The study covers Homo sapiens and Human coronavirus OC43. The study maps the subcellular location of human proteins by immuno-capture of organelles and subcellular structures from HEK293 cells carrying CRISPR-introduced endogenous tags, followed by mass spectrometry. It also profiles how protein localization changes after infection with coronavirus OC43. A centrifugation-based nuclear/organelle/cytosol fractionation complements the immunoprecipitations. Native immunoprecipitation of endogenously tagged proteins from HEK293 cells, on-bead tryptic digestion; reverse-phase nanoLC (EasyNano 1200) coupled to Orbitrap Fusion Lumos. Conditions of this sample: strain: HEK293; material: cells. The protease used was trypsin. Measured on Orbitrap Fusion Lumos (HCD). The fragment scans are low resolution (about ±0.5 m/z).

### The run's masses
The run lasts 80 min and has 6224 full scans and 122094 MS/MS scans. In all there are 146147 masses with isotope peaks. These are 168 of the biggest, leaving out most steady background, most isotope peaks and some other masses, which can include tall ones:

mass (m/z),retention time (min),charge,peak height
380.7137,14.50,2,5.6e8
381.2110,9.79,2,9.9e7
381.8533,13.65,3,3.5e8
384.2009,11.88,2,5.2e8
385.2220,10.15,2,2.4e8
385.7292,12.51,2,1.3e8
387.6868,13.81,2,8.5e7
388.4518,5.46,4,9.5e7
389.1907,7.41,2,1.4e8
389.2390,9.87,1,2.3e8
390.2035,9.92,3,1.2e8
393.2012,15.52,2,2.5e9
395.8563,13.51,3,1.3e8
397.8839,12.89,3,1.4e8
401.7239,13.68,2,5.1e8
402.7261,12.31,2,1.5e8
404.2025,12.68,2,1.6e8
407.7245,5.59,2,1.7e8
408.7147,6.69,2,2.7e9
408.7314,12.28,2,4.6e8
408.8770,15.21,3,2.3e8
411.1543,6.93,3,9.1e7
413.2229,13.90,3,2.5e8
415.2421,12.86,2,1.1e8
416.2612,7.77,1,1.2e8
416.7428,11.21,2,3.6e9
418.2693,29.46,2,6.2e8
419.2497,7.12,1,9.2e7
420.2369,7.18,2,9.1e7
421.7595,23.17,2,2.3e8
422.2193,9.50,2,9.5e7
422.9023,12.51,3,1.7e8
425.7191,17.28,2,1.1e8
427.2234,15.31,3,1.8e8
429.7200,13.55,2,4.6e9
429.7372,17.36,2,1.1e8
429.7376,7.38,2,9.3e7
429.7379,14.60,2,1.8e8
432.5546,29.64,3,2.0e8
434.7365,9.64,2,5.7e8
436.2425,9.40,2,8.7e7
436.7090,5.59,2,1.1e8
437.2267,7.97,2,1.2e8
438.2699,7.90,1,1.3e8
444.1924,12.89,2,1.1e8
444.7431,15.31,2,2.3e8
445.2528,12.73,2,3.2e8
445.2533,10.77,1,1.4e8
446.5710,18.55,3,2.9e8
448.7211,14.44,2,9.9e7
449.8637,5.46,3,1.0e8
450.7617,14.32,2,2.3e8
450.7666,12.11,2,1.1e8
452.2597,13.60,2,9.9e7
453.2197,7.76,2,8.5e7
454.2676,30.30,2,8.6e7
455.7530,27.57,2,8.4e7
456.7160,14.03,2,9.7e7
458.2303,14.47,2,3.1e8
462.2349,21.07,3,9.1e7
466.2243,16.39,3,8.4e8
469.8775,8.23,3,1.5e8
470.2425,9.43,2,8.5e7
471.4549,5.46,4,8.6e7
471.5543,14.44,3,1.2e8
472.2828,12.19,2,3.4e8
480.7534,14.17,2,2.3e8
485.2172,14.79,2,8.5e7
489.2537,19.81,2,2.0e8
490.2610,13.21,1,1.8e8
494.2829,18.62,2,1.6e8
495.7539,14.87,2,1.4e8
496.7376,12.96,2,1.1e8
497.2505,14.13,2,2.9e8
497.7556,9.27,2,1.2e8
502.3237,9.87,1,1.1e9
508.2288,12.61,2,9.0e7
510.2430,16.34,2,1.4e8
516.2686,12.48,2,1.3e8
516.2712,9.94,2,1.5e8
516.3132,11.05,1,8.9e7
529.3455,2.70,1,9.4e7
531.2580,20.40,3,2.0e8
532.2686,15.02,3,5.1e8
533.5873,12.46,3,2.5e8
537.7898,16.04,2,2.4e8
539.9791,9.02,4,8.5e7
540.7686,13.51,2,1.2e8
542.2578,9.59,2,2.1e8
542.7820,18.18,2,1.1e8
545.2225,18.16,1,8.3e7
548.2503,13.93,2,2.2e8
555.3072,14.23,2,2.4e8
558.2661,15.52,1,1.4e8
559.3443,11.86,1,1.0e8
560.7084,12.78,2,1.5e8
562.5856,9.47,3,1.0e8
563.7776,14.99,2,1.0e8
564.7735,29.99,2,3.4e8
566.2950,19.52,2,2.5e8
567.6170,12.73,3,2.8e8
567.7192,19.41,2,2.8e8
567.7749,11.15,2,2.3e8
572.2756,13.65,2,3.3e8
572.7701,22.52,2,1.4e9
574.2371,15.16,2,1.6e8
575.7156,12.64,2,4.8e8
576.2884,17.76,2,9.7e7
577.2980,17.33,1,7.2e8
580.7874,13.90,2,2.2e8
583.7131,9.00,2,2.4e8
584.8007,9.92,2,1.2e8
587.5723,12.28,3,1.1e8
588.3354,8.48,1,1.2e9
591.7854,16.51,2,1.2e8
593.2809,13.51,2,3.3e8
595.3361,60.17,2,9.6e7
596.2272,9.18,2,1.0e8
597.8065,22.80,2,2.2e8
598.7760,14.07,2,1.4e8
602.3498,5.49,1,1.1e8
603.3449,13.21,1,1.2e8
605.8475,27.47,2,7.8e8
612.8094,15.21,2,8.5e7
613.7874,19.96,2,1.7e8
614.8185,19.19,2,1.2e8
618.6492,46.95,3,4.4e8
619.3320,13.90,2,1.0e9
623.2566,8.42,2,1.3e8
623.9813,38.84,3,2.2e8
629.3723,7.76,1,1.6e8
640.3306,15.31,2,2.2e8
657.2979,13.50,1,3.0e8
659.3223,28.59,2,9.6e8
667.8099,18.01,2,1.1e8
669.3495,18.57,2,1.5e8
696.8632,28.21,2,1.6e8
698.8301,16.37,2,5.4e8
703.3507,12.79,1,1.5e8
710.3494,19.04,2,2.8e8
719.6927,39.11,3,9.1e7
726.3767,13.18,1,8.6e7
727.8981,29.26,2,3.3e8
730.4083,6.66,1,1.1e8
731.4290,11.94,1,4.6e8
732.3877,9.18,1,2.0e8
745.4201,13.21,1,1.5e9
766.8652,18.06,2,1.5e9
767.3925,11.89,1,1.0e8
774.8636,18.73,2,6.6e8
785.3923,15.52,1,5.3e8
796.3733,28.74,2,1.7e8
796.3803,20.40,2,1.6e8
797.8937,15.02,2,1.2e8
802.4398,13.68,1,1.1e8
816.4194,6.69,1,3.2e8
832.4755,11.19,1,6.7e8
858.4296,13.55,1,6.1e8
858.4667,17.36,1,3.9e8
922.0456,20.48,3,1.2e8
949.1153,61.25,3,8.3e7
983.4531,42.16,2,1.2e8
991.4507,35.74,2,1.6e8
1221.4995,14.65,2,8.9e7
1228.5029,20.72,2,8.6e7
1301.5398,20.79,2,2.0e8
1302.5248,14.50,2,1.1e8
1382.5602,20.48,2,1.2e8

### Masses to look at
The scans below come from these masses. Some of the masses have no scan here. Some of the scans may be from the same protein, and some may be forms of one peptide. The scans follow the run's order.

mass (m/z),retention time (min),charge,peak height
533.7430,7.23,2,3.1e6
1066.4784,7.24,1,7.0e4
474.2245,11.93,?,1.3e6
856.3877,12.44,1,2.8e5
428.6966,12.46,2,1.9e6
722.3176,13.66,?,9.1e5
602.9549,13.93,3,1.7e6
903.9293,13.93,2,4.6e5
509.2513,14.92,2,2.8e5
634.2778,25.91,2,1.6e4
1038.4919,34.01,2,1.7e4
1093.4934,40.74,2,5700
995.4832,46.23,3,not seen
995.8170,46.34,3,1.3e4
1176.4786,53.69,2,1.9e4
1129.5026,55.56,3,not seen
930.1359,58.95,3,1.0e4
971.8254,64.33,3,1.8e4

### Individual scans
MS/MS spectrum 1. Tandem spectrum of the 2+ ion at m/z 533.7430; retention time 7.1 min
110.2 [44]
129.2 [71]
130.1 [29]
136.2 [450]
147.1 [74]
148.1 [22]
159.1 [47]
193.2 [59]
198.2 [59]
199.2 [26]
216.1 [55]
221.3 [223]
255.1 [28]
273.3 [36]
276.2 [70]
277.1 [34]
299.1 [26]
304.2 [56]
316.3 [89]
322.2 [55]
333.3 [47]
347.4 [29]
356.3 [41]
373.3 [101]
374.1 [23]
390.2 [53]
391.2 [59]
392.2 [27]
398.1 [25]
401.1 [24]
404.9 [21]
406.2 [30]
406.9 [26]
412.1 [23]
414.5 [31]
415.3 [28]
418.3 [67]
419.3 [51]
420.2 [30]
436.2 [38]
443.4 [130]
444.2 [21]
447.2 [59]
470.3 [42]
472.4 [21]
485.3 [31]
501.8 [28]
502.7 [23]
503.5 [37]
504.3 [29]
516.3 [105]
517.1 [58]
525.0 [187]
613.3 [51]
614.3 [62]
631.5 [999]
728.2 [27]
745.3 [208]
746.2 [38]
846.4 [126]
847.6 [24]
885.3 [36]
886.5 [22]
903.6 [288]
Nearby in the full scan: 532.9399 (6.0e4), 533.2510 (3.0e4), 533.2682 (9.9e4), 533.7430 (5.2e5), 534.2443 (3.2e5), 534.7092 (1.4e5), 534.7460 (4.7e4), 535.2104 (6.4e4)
Call: YGTNPSNGEK 99%
Protein: RING-type E3 ubiquitin-protein ligase PPIL2 (PPIL2, Q13356)
Annotated peaks: 147.1 is y(1), 193.2 is a(2), 221.3 is b(2), 276.2 is y(2), 304.2 is b(3)-H2O, 316.3 is y(6) 2+ or y(3)-NH3, 322.2 is b(3), 333.3 is y(3), 373.3 is y(7) 2+, 418.3 is b(4)-H2O, 436.2 is b(4), 443.4 is y(9)-H2O 2+, 447.2 is y(4), 516.3 is b(5)-NH3 or y(5)-H2O, 525.0 is precursor-H2O 2+, 613.3 is y(6)-H2O, 614.3 is y(6)-NH3, 631.5 is y(6), 745.3 is y(7), 746.2 is y(7) isotope, 846.4 is y(8), 847.6 is y(8) isotope, 903.6 is y(9)

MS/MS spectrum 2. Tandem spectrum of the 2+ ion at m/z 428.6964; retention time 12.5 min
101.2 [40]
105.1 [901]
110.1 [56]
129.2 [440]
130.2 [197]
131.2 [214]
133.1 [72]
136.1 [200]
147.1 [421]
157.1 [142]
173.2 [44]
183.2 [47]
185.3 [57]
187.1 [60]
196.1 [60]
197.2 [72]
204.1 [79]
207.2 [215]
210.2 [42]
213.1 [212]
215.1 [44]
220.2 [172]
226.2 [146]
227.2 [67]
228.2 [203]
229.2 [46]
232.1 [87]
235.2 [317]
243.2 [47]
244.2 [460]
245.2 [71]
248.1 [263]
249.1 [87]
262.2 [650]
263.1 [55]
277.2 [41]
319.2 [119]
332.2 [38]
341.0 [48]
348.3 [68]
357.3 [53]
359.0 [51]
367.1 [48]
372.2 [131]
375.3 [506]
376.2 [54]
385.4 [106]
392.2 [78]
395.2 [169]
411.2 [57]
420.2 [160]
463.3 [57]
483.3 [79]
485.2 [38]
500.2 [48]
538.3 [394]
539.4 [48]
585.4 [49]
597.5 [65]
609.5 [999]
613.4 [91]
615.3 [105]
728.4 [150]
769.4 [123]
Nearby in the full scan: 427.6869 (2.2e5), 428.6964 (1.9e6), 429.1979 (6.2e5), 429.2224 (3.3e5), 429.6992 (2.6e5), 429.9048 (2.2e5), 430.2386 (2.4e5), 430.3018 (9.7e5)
Call: SC[+57.0215]AYLDK 99%
Protein: RING-type E3 ubiquitin-protein ligase PPIL2 (PPIL2, Q13356)
Annotated peaks: 129.2 is y(1)-H2O, 136.1 is imm. Y, 147.1 is y(1), 220.2 is a(2), 244.2 is y(2)-H2O, 248.1 is b(2), 262.2 is y(2), 319.2 is b(3), 357.3 is y(3)-H2O, 375.3 is y(3), 376.2 is y(3) isotope, 385.4 is y(6) 2+, 538.3 is y(4), 539.4 is y(4) isotope, 609.5 is y(5), 769.4 is y(6)

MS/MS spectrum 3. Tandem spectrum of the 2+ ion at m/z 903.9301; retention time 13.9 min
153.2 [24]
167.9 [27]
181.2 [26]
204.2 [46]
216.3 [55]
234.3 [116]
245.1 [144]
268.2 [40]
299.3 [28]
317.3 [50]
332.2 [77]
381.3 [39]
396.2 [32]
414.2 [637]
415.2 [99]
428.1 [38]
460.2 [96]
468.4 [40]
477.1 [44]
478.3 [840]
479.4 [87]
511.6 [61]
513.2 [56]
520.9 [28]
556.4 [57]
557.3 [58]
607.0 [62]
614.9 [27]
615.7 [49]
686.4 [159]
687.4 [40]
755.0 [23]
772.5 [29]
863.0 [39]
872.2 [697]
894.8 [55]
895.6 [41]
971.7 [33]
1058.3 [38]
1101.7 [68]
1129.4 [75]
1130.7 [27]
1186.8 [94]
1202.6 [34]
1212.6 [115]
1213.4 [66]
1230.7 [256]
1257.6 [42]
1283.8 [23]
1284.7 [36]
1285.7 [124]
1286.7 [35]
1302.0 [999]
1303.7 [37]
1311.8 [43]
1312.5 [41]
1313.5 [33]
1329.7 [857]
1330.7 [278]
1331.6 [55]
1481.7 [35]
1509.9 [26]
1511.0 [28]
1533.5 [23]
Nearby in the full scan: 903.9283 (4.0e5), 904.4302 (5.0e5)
Call: RAAEEEPSTSATVPM[+15.9949]SK 99%
Protein: RING-type E3 ubiquitin-protein ligase PPIL2 (PPIL2, Q13356)
Annotated peaks: 216.3 is y(2)-H2O, 234.3 is y(2), 299.3 is b(3), 381.3 is y(3), 428.1 is b(4), 460.2 is y(4)-H2O or y(9)-H2O 2+, 478.3 is y(4), 479.4 is y(4) isotope, 557.3 is b(5), 686.4 is b(6), 687.4 is b(6) isotope, 755.0 is y(14) 2+, 1129.4 is b(11), 1202.6 is a(12), 1212.6 is b(12)-H2O, 1230.7 is b(12), 1311.8 is b(13)-H2O, 1312.5 is b(13)-NH3, 1313.5 is b(13)-NH3 isotope, 1329.7 is b(13), 1330.7 is b(13) isotope

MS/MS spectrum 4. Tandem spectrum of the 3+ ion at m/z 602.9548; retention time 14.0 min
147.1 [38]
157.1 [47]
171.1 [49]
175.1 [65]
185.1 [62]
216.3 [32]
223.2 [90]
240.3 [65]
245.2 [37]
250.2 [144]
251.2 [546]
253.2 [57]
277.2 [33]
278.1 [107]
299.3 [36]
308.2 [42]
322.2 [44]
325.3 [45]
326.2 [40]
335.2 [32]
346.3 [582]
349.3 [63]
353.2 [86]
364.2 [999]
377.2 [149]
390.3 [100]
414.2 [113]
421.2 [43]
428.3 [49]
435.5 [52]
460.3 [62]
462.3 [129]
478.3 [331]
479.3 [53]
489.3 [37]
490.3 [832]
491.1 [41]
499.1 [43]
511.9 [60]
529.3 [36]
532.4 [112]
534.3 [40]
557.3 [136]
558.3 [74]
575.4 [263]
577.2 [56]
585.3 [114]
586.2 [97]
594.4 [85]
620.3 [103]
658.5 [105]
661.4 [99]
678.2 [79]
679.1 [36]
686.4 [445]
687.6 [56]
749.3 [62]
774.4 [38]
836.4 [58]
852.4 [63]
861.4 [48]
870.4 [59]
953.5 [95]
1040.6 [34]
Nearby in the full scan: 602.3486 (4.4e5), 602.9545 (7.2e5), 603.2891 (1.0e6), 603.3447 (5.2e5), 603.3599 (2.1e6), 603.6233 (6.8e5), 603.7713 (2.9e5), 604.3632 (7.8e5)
The same neutral mass as scan 3, at another charge and at about the same time. Recurring here: that scan's b(3), b(4), b(5), b(6) and y(4).
Call: RAAEEEPSTSATVPM[+15.9949]SK 99%
Protein: RING-type E3 ubiquitin-protein ligase PPIL2 (PPIL2, Q13356)
Annotated peaks: 147.1 is y(1), 299.3 is b(3), 364.2 is y(3)-NH3, 428.3 is b(4), 478.3 is y(4), 479.3 is y(4) isotope, 557.3 is b(5), 577.2 is y(5), 661.4 is y(6)-NH3, 686.4 is b(6), 749.3 is y(7), 836.4 is y(8), 852.4 is b(8)-H2O, 870.4 is b(8), 953.5 is b(9)-H2O

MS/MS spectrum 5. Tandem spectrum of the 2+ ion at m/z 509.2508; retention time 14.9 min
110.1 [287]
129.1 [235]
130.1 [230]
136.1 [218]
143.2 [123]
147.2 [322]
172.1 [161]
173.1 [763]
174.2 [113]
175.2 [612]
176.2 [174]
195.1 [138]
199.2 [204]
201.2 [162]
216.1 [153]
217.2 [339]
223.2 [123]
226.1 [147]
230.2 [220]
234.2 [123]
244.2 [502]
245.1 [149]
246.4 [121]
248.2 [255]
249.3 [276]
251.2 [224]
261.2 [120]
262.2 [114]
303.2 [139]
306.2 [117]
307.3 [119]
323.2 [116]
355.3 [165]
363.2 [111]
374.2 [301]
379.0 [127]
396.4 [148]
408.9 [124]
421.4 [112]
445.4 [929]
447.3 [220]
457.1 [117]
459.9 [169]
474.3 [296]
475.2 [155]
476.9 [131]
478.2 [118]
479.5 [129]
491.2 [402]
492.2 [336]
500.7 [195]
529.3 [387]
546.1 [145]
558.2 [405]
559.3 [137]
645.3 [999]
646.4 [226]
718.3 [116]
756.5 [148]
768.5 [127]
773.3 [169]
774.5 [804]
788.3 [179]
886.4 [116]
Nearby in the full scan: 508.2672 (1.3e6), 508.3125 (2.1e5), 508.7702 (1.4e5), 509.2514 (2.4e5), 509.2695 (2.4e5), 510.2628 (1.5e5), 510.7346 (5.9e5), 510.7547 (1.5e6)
Call: DGAESLAAQR 99%
Protein: Thioredoxin domain-containing protein 11 (TXNDC11, Q6PKC3)
Annotated peaks: 173.1 is b(2), 175.2 is y(1), 216.1 is a(3), 226.1 is b(3)-H2O, 244.2 is b(3), 303.2 is y(2), 355.3 is b(4)-H2O, 374.2 is y(3), 445.4 is y(4), 645.3 is y(6), 646.4 is y(6) isotope, 774.5 is y(7)

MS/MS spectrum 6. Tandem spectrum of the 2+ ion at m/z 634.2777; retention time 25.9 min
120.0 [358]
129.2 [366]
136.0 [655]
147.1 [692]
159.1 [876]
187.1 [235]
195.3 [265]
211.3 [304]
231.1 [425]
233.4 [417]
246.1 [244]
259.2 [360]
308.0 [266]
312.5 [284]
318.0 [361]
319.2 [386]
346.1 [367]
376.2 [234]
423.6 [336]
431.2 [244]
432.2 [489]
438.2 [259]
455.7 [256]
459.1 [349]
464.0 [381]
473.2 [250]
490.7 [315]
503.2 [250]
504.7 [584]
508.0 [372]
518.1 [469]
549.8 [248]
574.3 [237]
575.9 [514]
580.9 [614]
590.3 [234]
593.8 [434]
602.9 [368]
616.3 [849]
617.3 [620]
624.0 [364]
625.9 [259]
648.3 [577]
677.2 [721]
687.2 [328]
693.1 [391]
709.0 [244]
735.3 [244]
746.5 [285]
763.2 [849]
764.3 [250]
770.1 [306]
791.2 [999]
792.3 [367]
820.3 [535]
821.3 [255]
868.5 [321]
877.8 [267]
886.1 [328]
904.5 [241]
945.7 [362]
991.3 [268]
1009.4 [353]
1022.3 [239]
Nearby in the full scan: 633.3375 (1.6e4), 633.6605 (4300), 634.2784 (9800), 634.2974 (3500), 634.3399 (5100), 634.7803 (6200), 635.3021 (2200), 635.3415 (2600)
Call: EEVM[+15.9949]DWSEVK 99%
Protein: Box C/D snoRNA protein 1 (ZNHIT6, Q9NWK9)
Annotated peaks: 147.1 is y(1), 159.1 is imm. W, 231.1 is a(2), 246.1 is y(2), 455.7 is y(7) 2+, 648.3 is y(5), 763.2 is y(6), 764.3 is y(6) isotope, 991.3 is y(8)-H2O, 1009.4 is y(8), 1022.3 is b(8)

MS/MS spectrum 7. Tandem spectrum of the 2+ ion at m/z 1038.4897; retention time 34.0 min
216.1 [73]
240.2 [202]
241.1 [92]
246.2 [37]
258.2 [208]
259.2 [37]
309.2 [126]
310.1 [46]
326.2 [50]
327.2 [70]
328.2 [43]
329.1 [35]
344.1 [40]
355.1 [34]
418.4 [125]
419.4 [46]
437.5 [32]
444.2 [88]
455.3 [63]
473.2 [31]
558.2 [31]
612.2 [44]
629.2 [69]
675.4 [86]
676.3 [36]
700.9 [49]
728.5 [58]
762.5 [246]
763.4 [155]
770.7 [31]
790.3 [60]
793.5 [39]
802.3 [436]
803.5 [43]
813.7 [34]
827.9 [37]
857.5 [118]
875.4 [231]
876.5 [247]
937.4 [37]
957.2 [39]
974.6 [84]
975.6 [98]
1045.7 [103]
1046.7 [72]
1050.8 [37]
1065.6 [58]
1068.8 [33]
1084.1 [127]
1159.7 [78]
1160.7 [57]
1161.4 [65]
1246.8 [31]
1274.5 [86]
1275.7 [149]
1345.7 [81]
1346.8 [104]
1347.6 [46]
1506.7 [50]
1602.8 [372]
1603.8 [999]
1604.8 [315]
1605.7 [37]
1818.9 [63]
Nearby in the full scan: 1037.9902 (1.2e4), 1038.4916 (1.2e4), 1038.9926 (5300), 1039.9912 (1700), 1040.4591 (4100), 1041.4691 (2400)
Call: EQSQPC[+57.0215]ADN[+0.9840]AVLSSGLTAAR 90%
Protein: Casein kinase II subunit alpha' (CSNK2A2, P19784)
Annotated peaks: 240.2 is b(2)-H2O, 246.2 is y(2), 258.2 is b(2), 327.2 is b(3)-H2O, 418.4 is y(4), 419.4 is y(4) isotope, 455.3 is b(4)-H2O, 473.2 is b(4), 675.4 is y(7), 676.3 is y(7) isotope, 762.5 is y(8), 763.4 is y(8) isotope, 793.5 is y(16)-H2O 2+, 802.3 is y(16) 2+, 857.5 is y(9)-H2O or y(17)-H2O 2+, 875.4 is y(9), 974.6 is y(10), 1045.7 is y(11), 1046.7 is y(11) isotope, 1275.7 is y(13), 1346.8 is y(14), 1347.6 is y(14) isotope, 1506.7 is y(15), 1603.8 is y(16), 1604.8 is y(16) isotope, 1818.9 is y(18)

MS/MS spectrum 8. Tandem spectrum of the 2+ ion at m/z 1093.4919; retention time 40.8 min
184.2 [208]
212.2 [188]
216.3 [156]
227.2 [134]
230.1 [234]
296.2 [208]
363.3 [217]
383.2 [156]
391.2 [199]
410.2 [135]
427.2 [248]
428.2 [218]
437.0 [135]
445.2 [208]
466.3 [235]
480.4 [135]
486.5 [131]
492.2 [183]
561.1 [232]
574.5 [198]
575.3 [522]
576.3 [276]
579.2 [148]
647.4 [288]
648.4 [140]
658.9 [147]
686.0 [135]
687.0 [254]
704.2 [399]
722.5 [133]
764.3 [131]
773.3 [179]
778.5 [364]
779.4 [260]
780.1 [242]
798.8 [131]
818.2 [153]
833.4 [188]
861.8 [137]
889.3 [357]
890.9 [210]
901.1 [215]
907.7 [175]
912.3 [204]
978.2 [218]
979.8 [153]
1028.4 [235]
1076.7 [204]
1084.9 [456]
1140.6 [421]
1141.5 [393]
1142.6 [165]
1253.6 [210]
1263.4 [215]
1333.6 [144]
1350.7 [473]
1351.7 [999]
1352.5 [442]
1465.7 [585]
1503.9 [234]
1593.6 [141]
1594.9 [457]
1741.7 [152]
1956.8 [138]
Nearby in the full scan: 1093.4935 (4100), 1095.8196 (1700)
Call: QTTNFENPIYAQ[+0.9840]MENEQK 60%; alternatively QTTNFEN[+0.9840]PIYAQMENEQK 15%; alternatively QTTNFENPIYAQMENEQ[+0.9840]K 10%; alternatively QTTNFENPIYAQMEN[+0.9840]EQK 5%
Protein: Low-density lipoprotein receptor-related protein 2 (LRP2, P98164)
Annotated peaks under the best match: 212.2 is b(2)-H2O, 230.1 is b(2), 427.2 is b(4)-H2O, 445.2 is b(4), 574.5 is b(5)-H2O, 575.3 is b(5)-NH3, 647.4 is y(5), 648.4 is y(5) isotope, 704.2 is b(6)-NH3, 778.5 is y(6), 907.7 is y(7), 1028.4 is b(9)-NH3, 1084.9 is precursor-H2O 2+, 1141.5 is y(9), 1142.6 is y(9) isotope, 1333.6 is y(11)-H2O, 1351.7 is y(11), 1352.5 is y(11) isotope, 1465.7 is y(12), 1594.9 is y(13), 1741.7 is y(14), 1956.8 is y(16)

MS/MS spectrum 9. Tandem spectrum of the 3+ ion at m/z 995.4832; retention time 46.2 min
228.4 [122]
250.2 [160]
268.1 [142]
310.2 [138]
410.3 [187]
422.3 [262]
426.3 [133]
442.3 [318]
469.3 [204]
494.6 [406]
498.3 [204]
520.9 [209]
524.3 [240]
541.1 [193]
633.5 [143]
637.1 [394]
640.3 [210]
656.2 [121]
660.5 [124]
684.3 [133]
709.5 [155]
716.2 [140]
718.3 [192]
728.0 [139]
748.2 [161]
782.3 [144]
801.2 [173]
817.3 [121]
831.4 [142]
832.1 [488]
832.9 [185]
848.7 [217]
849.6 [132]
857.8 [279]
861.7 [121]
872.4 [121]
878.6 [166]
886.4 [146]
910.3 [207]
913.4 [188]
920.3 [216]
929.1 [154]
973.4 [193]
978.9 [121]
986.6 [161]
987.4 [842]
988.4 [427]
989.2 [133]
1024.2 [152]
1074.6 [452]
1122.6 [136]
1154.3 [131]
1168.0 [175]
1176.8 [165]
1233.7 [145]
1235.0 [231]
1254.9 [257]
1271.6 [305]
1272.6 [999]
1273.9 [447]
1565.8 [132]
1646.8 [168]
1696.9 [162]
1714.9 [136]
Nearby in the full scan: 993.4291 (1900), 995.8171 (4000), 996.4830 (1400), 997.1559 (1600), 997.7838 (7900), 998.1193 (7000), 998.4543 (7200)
Call: NYGSPINPSEIVPETNPTSPAADGTQVTK 90%
Protein: Low-density lipoprotein receptor-related protein 2 (LRP2, P98164)
Annotated peaks: 250.2 is a(2), 410.3 is y(8) 2+, 422.3 is b(4) or b(8) 2+, 494.6 is y(10) 2+, 633.5 is y(6), 637.1 is y(13) 2+, 748.2 is y(7), 857.8 is y(17) 2+, 872.4 is y(9)-H2O, 913.4 is b(9)-NH3, 987.4 is y(10), 988.4 is y(10) isotope, 1074.6 is y(11), 1176.8 is b(23) 2+, 1233.7 is y(24) 2+, 1271.6 is b(12), 1272.6 is y(13)

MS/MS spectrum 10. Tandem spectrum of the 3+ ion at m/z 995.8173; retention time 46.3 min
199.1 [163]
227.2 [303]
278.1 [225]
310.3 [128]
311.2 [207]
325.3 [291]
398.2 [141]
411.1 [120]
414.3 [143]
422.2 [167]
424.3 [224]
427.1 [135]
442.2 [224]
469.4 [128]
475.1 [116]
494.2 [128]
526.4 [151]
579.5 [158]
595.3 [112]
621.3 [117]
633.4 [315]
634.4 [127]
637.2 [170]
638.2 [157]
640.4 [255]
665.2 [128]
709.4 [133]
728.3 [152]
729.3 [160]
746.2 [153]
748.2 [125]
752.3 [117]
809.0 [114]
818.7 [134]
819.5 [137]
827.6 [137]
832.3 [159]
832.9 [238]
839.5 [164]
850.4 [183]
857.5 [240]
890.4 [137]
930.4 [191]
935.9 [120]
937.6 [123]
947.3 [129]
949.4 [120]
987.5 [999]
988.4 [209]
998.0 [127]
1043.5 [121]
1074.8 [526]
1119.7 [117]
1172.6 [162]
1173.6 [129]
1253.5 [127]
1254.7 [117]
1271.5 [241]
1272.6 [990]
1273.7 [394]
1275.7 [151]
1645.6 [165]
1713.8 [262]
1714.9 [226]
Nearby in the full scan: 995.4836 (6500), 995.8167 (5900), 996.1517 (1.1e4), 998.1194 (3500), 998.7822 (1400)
Call: NYGSPINPSEIVPETNPTSPAADGTQVTK at M+1 85%
Protein: Low-density lipoprotein receptor-related protein 2 (LRP2, P98164)
Annotated peaks: 278.1 is b(2), 422.2 is b(4), 475.1 is y(4), 633.4 is y(6), 634.4 is y(6) isotope, 728.3 is b(7)-H2O, 729.3 is b(7)-NH3, 746.2 is b(7), 809.0 is y(16) 2+, 819.5 is y(8), 857.5 is y(17) 2+, 890.4 is y(9), 930.4 is b(9), 987.5 is y(10), 988.4 is y(10) isotope, 1074.8 is b(21)-H2O 2+ or y(11), 1172.6 is b(11), 1173.6 is b(11) isotope, 1253.5 is b(12)-H2O, 1271.5 is b(12), 1272.6 is y(13), 1273.7 is y(13) isotope, 1713.8 is y(17), 1714.9 is y(17) isotope

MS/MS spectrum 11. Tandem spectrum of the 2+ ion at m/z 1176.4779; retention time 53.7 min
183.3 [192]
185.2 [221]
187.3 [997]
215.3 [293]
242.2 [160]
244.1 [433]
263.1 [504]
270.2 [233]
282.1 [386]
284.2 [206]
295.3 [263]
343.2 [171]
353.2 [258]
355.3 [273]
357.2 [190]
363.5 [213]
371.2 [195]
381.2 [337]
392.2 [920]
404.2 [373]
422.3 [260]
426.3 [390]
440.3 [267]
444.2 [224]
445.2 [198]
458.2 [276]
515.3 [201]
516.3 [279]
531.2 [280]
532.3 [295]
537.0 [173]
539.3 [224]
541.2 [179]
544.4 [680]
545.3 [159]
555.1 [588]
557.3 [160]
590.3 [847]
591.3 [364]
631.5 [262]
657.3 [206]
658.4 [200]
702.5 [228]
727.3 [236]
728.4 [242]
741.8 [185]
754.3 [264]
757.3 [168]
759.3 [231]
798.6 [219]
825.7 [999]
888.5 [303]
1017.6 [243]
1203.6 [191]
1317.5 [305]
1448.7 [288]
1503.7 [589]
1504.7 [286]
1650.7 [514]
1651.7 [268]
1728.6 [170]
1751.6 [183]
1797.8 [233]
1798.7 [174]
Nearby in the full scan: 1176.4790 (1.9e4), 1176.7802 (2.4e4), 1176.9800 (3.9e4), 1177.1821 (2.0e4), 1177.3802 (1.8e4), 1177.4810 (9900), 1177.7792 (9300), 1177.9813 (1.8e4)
Call: DM[+15.9949]EYFFGENWEEQVQC[+57.0215]PK 99%
Protein: Heme oxygenase 2 (HMOX2, P30519)
Annotated peaks: 244.1 is y(2), 263.1 is b(2), 392.2 is b(3), 404.2 is y(3), 515.3 is y(4)-NH3, 532.3 is y(4), 555.1 is b(4), 631.5 is y(5), 759.3 is y(6), 825.7 is y(13) 2+, 888.5 is y(7), 1017.6 is y(8), 1203.6 is y(9), 1317.5 is y(10) or b(10)-H2O, 1503.7 is y(12), 1504.7 is y(12) isotope, 1650.7 is y(13), 1651.7 is y(13) isotope, 1797.8 is y(14), 1798.7 is y(14) isotope

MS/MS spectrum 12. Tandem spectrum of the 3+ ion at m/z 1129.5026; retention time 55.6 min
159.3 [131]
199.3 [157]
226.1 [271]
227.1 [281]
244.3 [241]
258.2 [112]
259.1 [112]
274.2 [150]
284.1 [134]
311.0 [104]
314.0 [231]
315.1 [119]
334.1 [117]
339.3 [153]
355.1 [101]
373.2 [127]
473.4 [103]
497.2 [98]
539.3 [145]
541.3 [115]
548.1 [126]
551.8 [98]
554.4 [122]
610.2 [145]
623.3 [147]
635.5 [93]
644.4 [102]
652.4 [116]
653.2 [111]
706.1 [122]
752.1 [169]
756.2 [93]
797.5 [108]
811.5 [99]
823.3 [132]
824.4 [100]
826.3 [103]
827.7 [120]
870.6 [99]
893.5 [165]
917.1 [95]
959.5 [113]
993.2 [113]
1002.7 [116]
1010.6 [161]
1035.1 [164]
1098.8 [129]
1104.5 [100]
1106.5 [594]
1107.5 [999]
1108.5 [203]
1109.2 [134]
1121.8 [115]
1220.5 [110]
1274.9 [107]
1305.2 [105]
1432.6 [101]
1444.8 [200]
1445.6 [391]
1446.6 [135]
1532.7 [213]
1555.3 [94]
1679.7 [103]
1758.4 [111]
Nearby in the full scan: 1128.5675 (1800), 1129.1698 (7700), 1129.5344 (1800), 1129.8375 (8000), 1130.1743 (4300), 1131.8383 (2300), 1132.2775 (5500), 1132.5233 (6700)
Call: unassigned

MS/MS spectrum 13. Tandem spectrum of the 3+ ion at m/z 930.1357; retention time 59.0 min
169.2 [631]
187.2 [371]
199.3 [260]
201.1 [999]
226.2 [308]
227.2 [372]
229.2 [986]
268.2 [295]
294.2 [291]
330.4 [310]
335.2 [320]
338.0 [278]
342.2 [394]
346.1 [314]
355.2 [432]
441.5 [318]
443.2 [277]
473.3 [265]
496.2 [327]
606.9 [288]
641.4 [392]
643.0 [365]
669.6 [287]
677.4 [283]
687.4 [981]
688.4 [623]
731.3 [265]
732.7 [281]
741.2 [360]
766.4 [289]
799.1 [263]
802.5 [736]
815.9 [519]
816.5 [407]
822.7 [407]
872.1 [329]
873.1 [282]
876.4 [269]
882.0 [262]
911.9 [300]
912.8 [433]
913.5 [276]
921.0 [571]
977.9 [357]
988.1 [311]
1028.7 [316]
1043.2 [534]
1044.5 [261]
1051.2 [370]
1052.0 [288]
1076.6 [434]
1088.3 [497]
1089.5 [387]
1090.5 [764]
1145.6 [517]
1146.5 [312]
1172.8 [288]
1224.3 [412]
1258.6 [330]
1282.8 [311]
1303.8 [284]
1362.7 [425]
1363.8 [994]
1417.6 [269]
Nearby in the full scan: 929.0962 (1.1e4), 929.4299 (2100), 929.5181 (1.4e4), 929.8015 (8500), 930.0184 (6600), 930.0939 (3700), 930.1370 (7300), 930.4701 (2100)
Call: DLLTDEPFSRQDIITLQDPTN[+0.9840]LDK 40%; alternatively DLLTDEPFSRQDIITLQ[+0.9840]DPTNLDK 40%
Protein: RING-type E3 ubiquitin-protein ligase PPIL2 (PPIL2, Q13356), if the peptide is right
Annotated peaks under the best match: 201.1 is a(2), 229.2 is b(2), 342.2 is b(3), 443.2 is b(4), 473.3 is y(4)-NH3, 677.4 is y(12)-H2O 2+, 687.4 is b(6), 688.4 is y(6), 799.1 is y(14)-H2O 2+, 816.5 is y(21) 3+, 822.7 is b(14) 2+, 913.5 is b(8)-H2O or y(8)-H2O, 1044.5 is y(9), 1051.2 is b(18) 2+, 1145.6 is y(10), 1146.5 is y(10) isotope, 1224.3 is y(21) 2+, 1258.6 is y(11), 1417.6 is b(12)

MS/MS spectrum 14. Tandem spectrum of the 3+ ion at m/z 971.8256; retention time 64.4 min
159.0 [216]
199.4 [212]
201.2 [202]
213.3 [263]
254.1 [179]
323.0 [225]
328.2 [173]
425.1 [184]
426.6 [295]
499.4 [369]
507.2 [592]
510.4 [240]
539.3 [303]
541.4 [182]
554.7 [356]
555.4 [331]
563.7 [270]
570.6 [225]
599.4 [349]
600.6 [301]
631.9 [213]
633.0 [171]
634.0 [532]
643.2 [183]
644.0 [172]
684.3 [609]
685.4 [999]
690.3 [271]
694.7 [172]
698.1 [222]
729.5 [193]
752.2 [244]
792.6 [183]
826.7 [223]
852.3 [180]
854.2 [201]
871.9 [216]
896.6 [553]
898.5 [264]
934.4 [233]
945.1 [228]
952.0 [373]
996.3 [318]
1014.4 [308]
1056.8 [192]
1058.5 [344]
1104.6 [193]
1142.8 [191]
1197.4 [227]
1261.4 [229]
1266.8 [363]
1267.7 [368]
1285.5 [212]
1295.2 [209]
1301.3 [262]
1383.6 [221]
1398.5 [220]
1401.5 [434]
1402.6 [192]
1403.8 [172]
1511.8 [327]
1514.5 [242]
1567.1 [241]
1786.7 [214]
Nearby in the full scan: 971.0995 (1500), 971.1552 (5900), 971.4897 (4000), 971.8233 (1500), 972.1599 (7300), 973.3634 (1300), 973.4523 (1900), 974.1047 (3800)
Call: RPTDLDVDTLASLLSSN[+0.9840]GC[+57.0215]PDPDLVLK at M+1 55%; alternatively RPTDLDVDTLASLLSSNGC[+57.0215]PDPDLVLK at M+2 35%
Protein: Dehydrodolichyl diphosphate synthase complex subunit NUS1 (NUS1, Q96E22)
Annotated peaks under the best match: 254.1 is b(2), 507.2 is b(9) 2+, 563.7 is b(10) 2+, 599.4 is b(11) 2+, 643.2 is b(12) 2+, 684.3 is y(6), 690.3 is b(13)-H2O 2+, 698.1 is b(6), 896.6 is y(8), 1058.5 is y(20) 2+, 1197.4 is b(11), 1267.7 is b(12)-NH3, 1383.6 is b(26) 2+, 1786.7 is y(17)

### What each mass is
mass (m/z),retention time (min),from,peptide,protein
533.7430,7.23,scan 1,YGTNPSNGEK,PPIL2
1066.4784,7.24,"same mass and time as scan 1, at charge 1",YGTNPSNGEK,PPIL2
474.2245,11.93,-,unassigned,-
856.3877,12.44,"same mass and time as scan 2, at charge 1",SC[+57.0215]AYLDK,PPIL2
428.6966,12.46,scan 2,SC[+57.0215]AYLDK,PPIL2
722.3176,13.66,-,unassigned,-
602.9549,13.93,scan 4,RAAEEEPSTSATVPM[+15.9949]SK,PPIL2
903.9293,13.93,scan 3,RAAEEEPSTSATVPM[+15.9949]SK,PPIL2
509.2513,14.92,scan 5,DGAESLAAQR,TXNDC11
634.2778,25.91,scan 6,EEVM[+15.9949]DWSEVK,ZNHIT6
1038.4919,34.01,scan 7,EQSQPC[+57.0215]ADN[+0.9840]AVLSSGLTAAR,CSNK2A2
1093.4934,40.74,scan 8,QTTNFENPIYAQ[+0.9840]MENEQK (site uncertain),LRP2
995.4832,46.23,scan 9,NYGSPINPSEIVPETNPTSPAADGTQVTK,LRP2
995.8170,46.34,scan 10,NYGSPINPSEIVPETNPTSPAADGTQVTK at M+1,LRP2
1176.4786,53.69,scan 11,DM[+15.9949]EYFFGENWEEQVQC[+57.0215]PK,HMOX2
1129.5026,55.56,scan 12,unassigned,-
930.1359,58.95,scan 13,DLLTDEPFSRQDIITLQDPTN[+0.9840]LDK (only a guess),"PPIL2, if the peptide is right"
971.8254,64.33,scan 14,RPTDLDVDTLASLLSSN[+0.9840]GC[+57.0215]PDPDLVLK at M+1 (uncertain),NUS1

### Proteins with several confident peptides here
- Scans 1, 2, 3 and 4: 3 peptides of RING-type E3 ubiquitin-protein ligase PPIL2 (PPIL2, Q13356). These scans cover residues 73-82, 386-392 and 491-507 of its 520 residues. Scan 13 may belong here too.
- Scans 8, 9 and 10: 2 peptides of Low-density lipoprotein receptor-related protein 2 (LRP2, P98164). These scans cover residues 4551-4579 and 4589-4606 of its 4655 residues.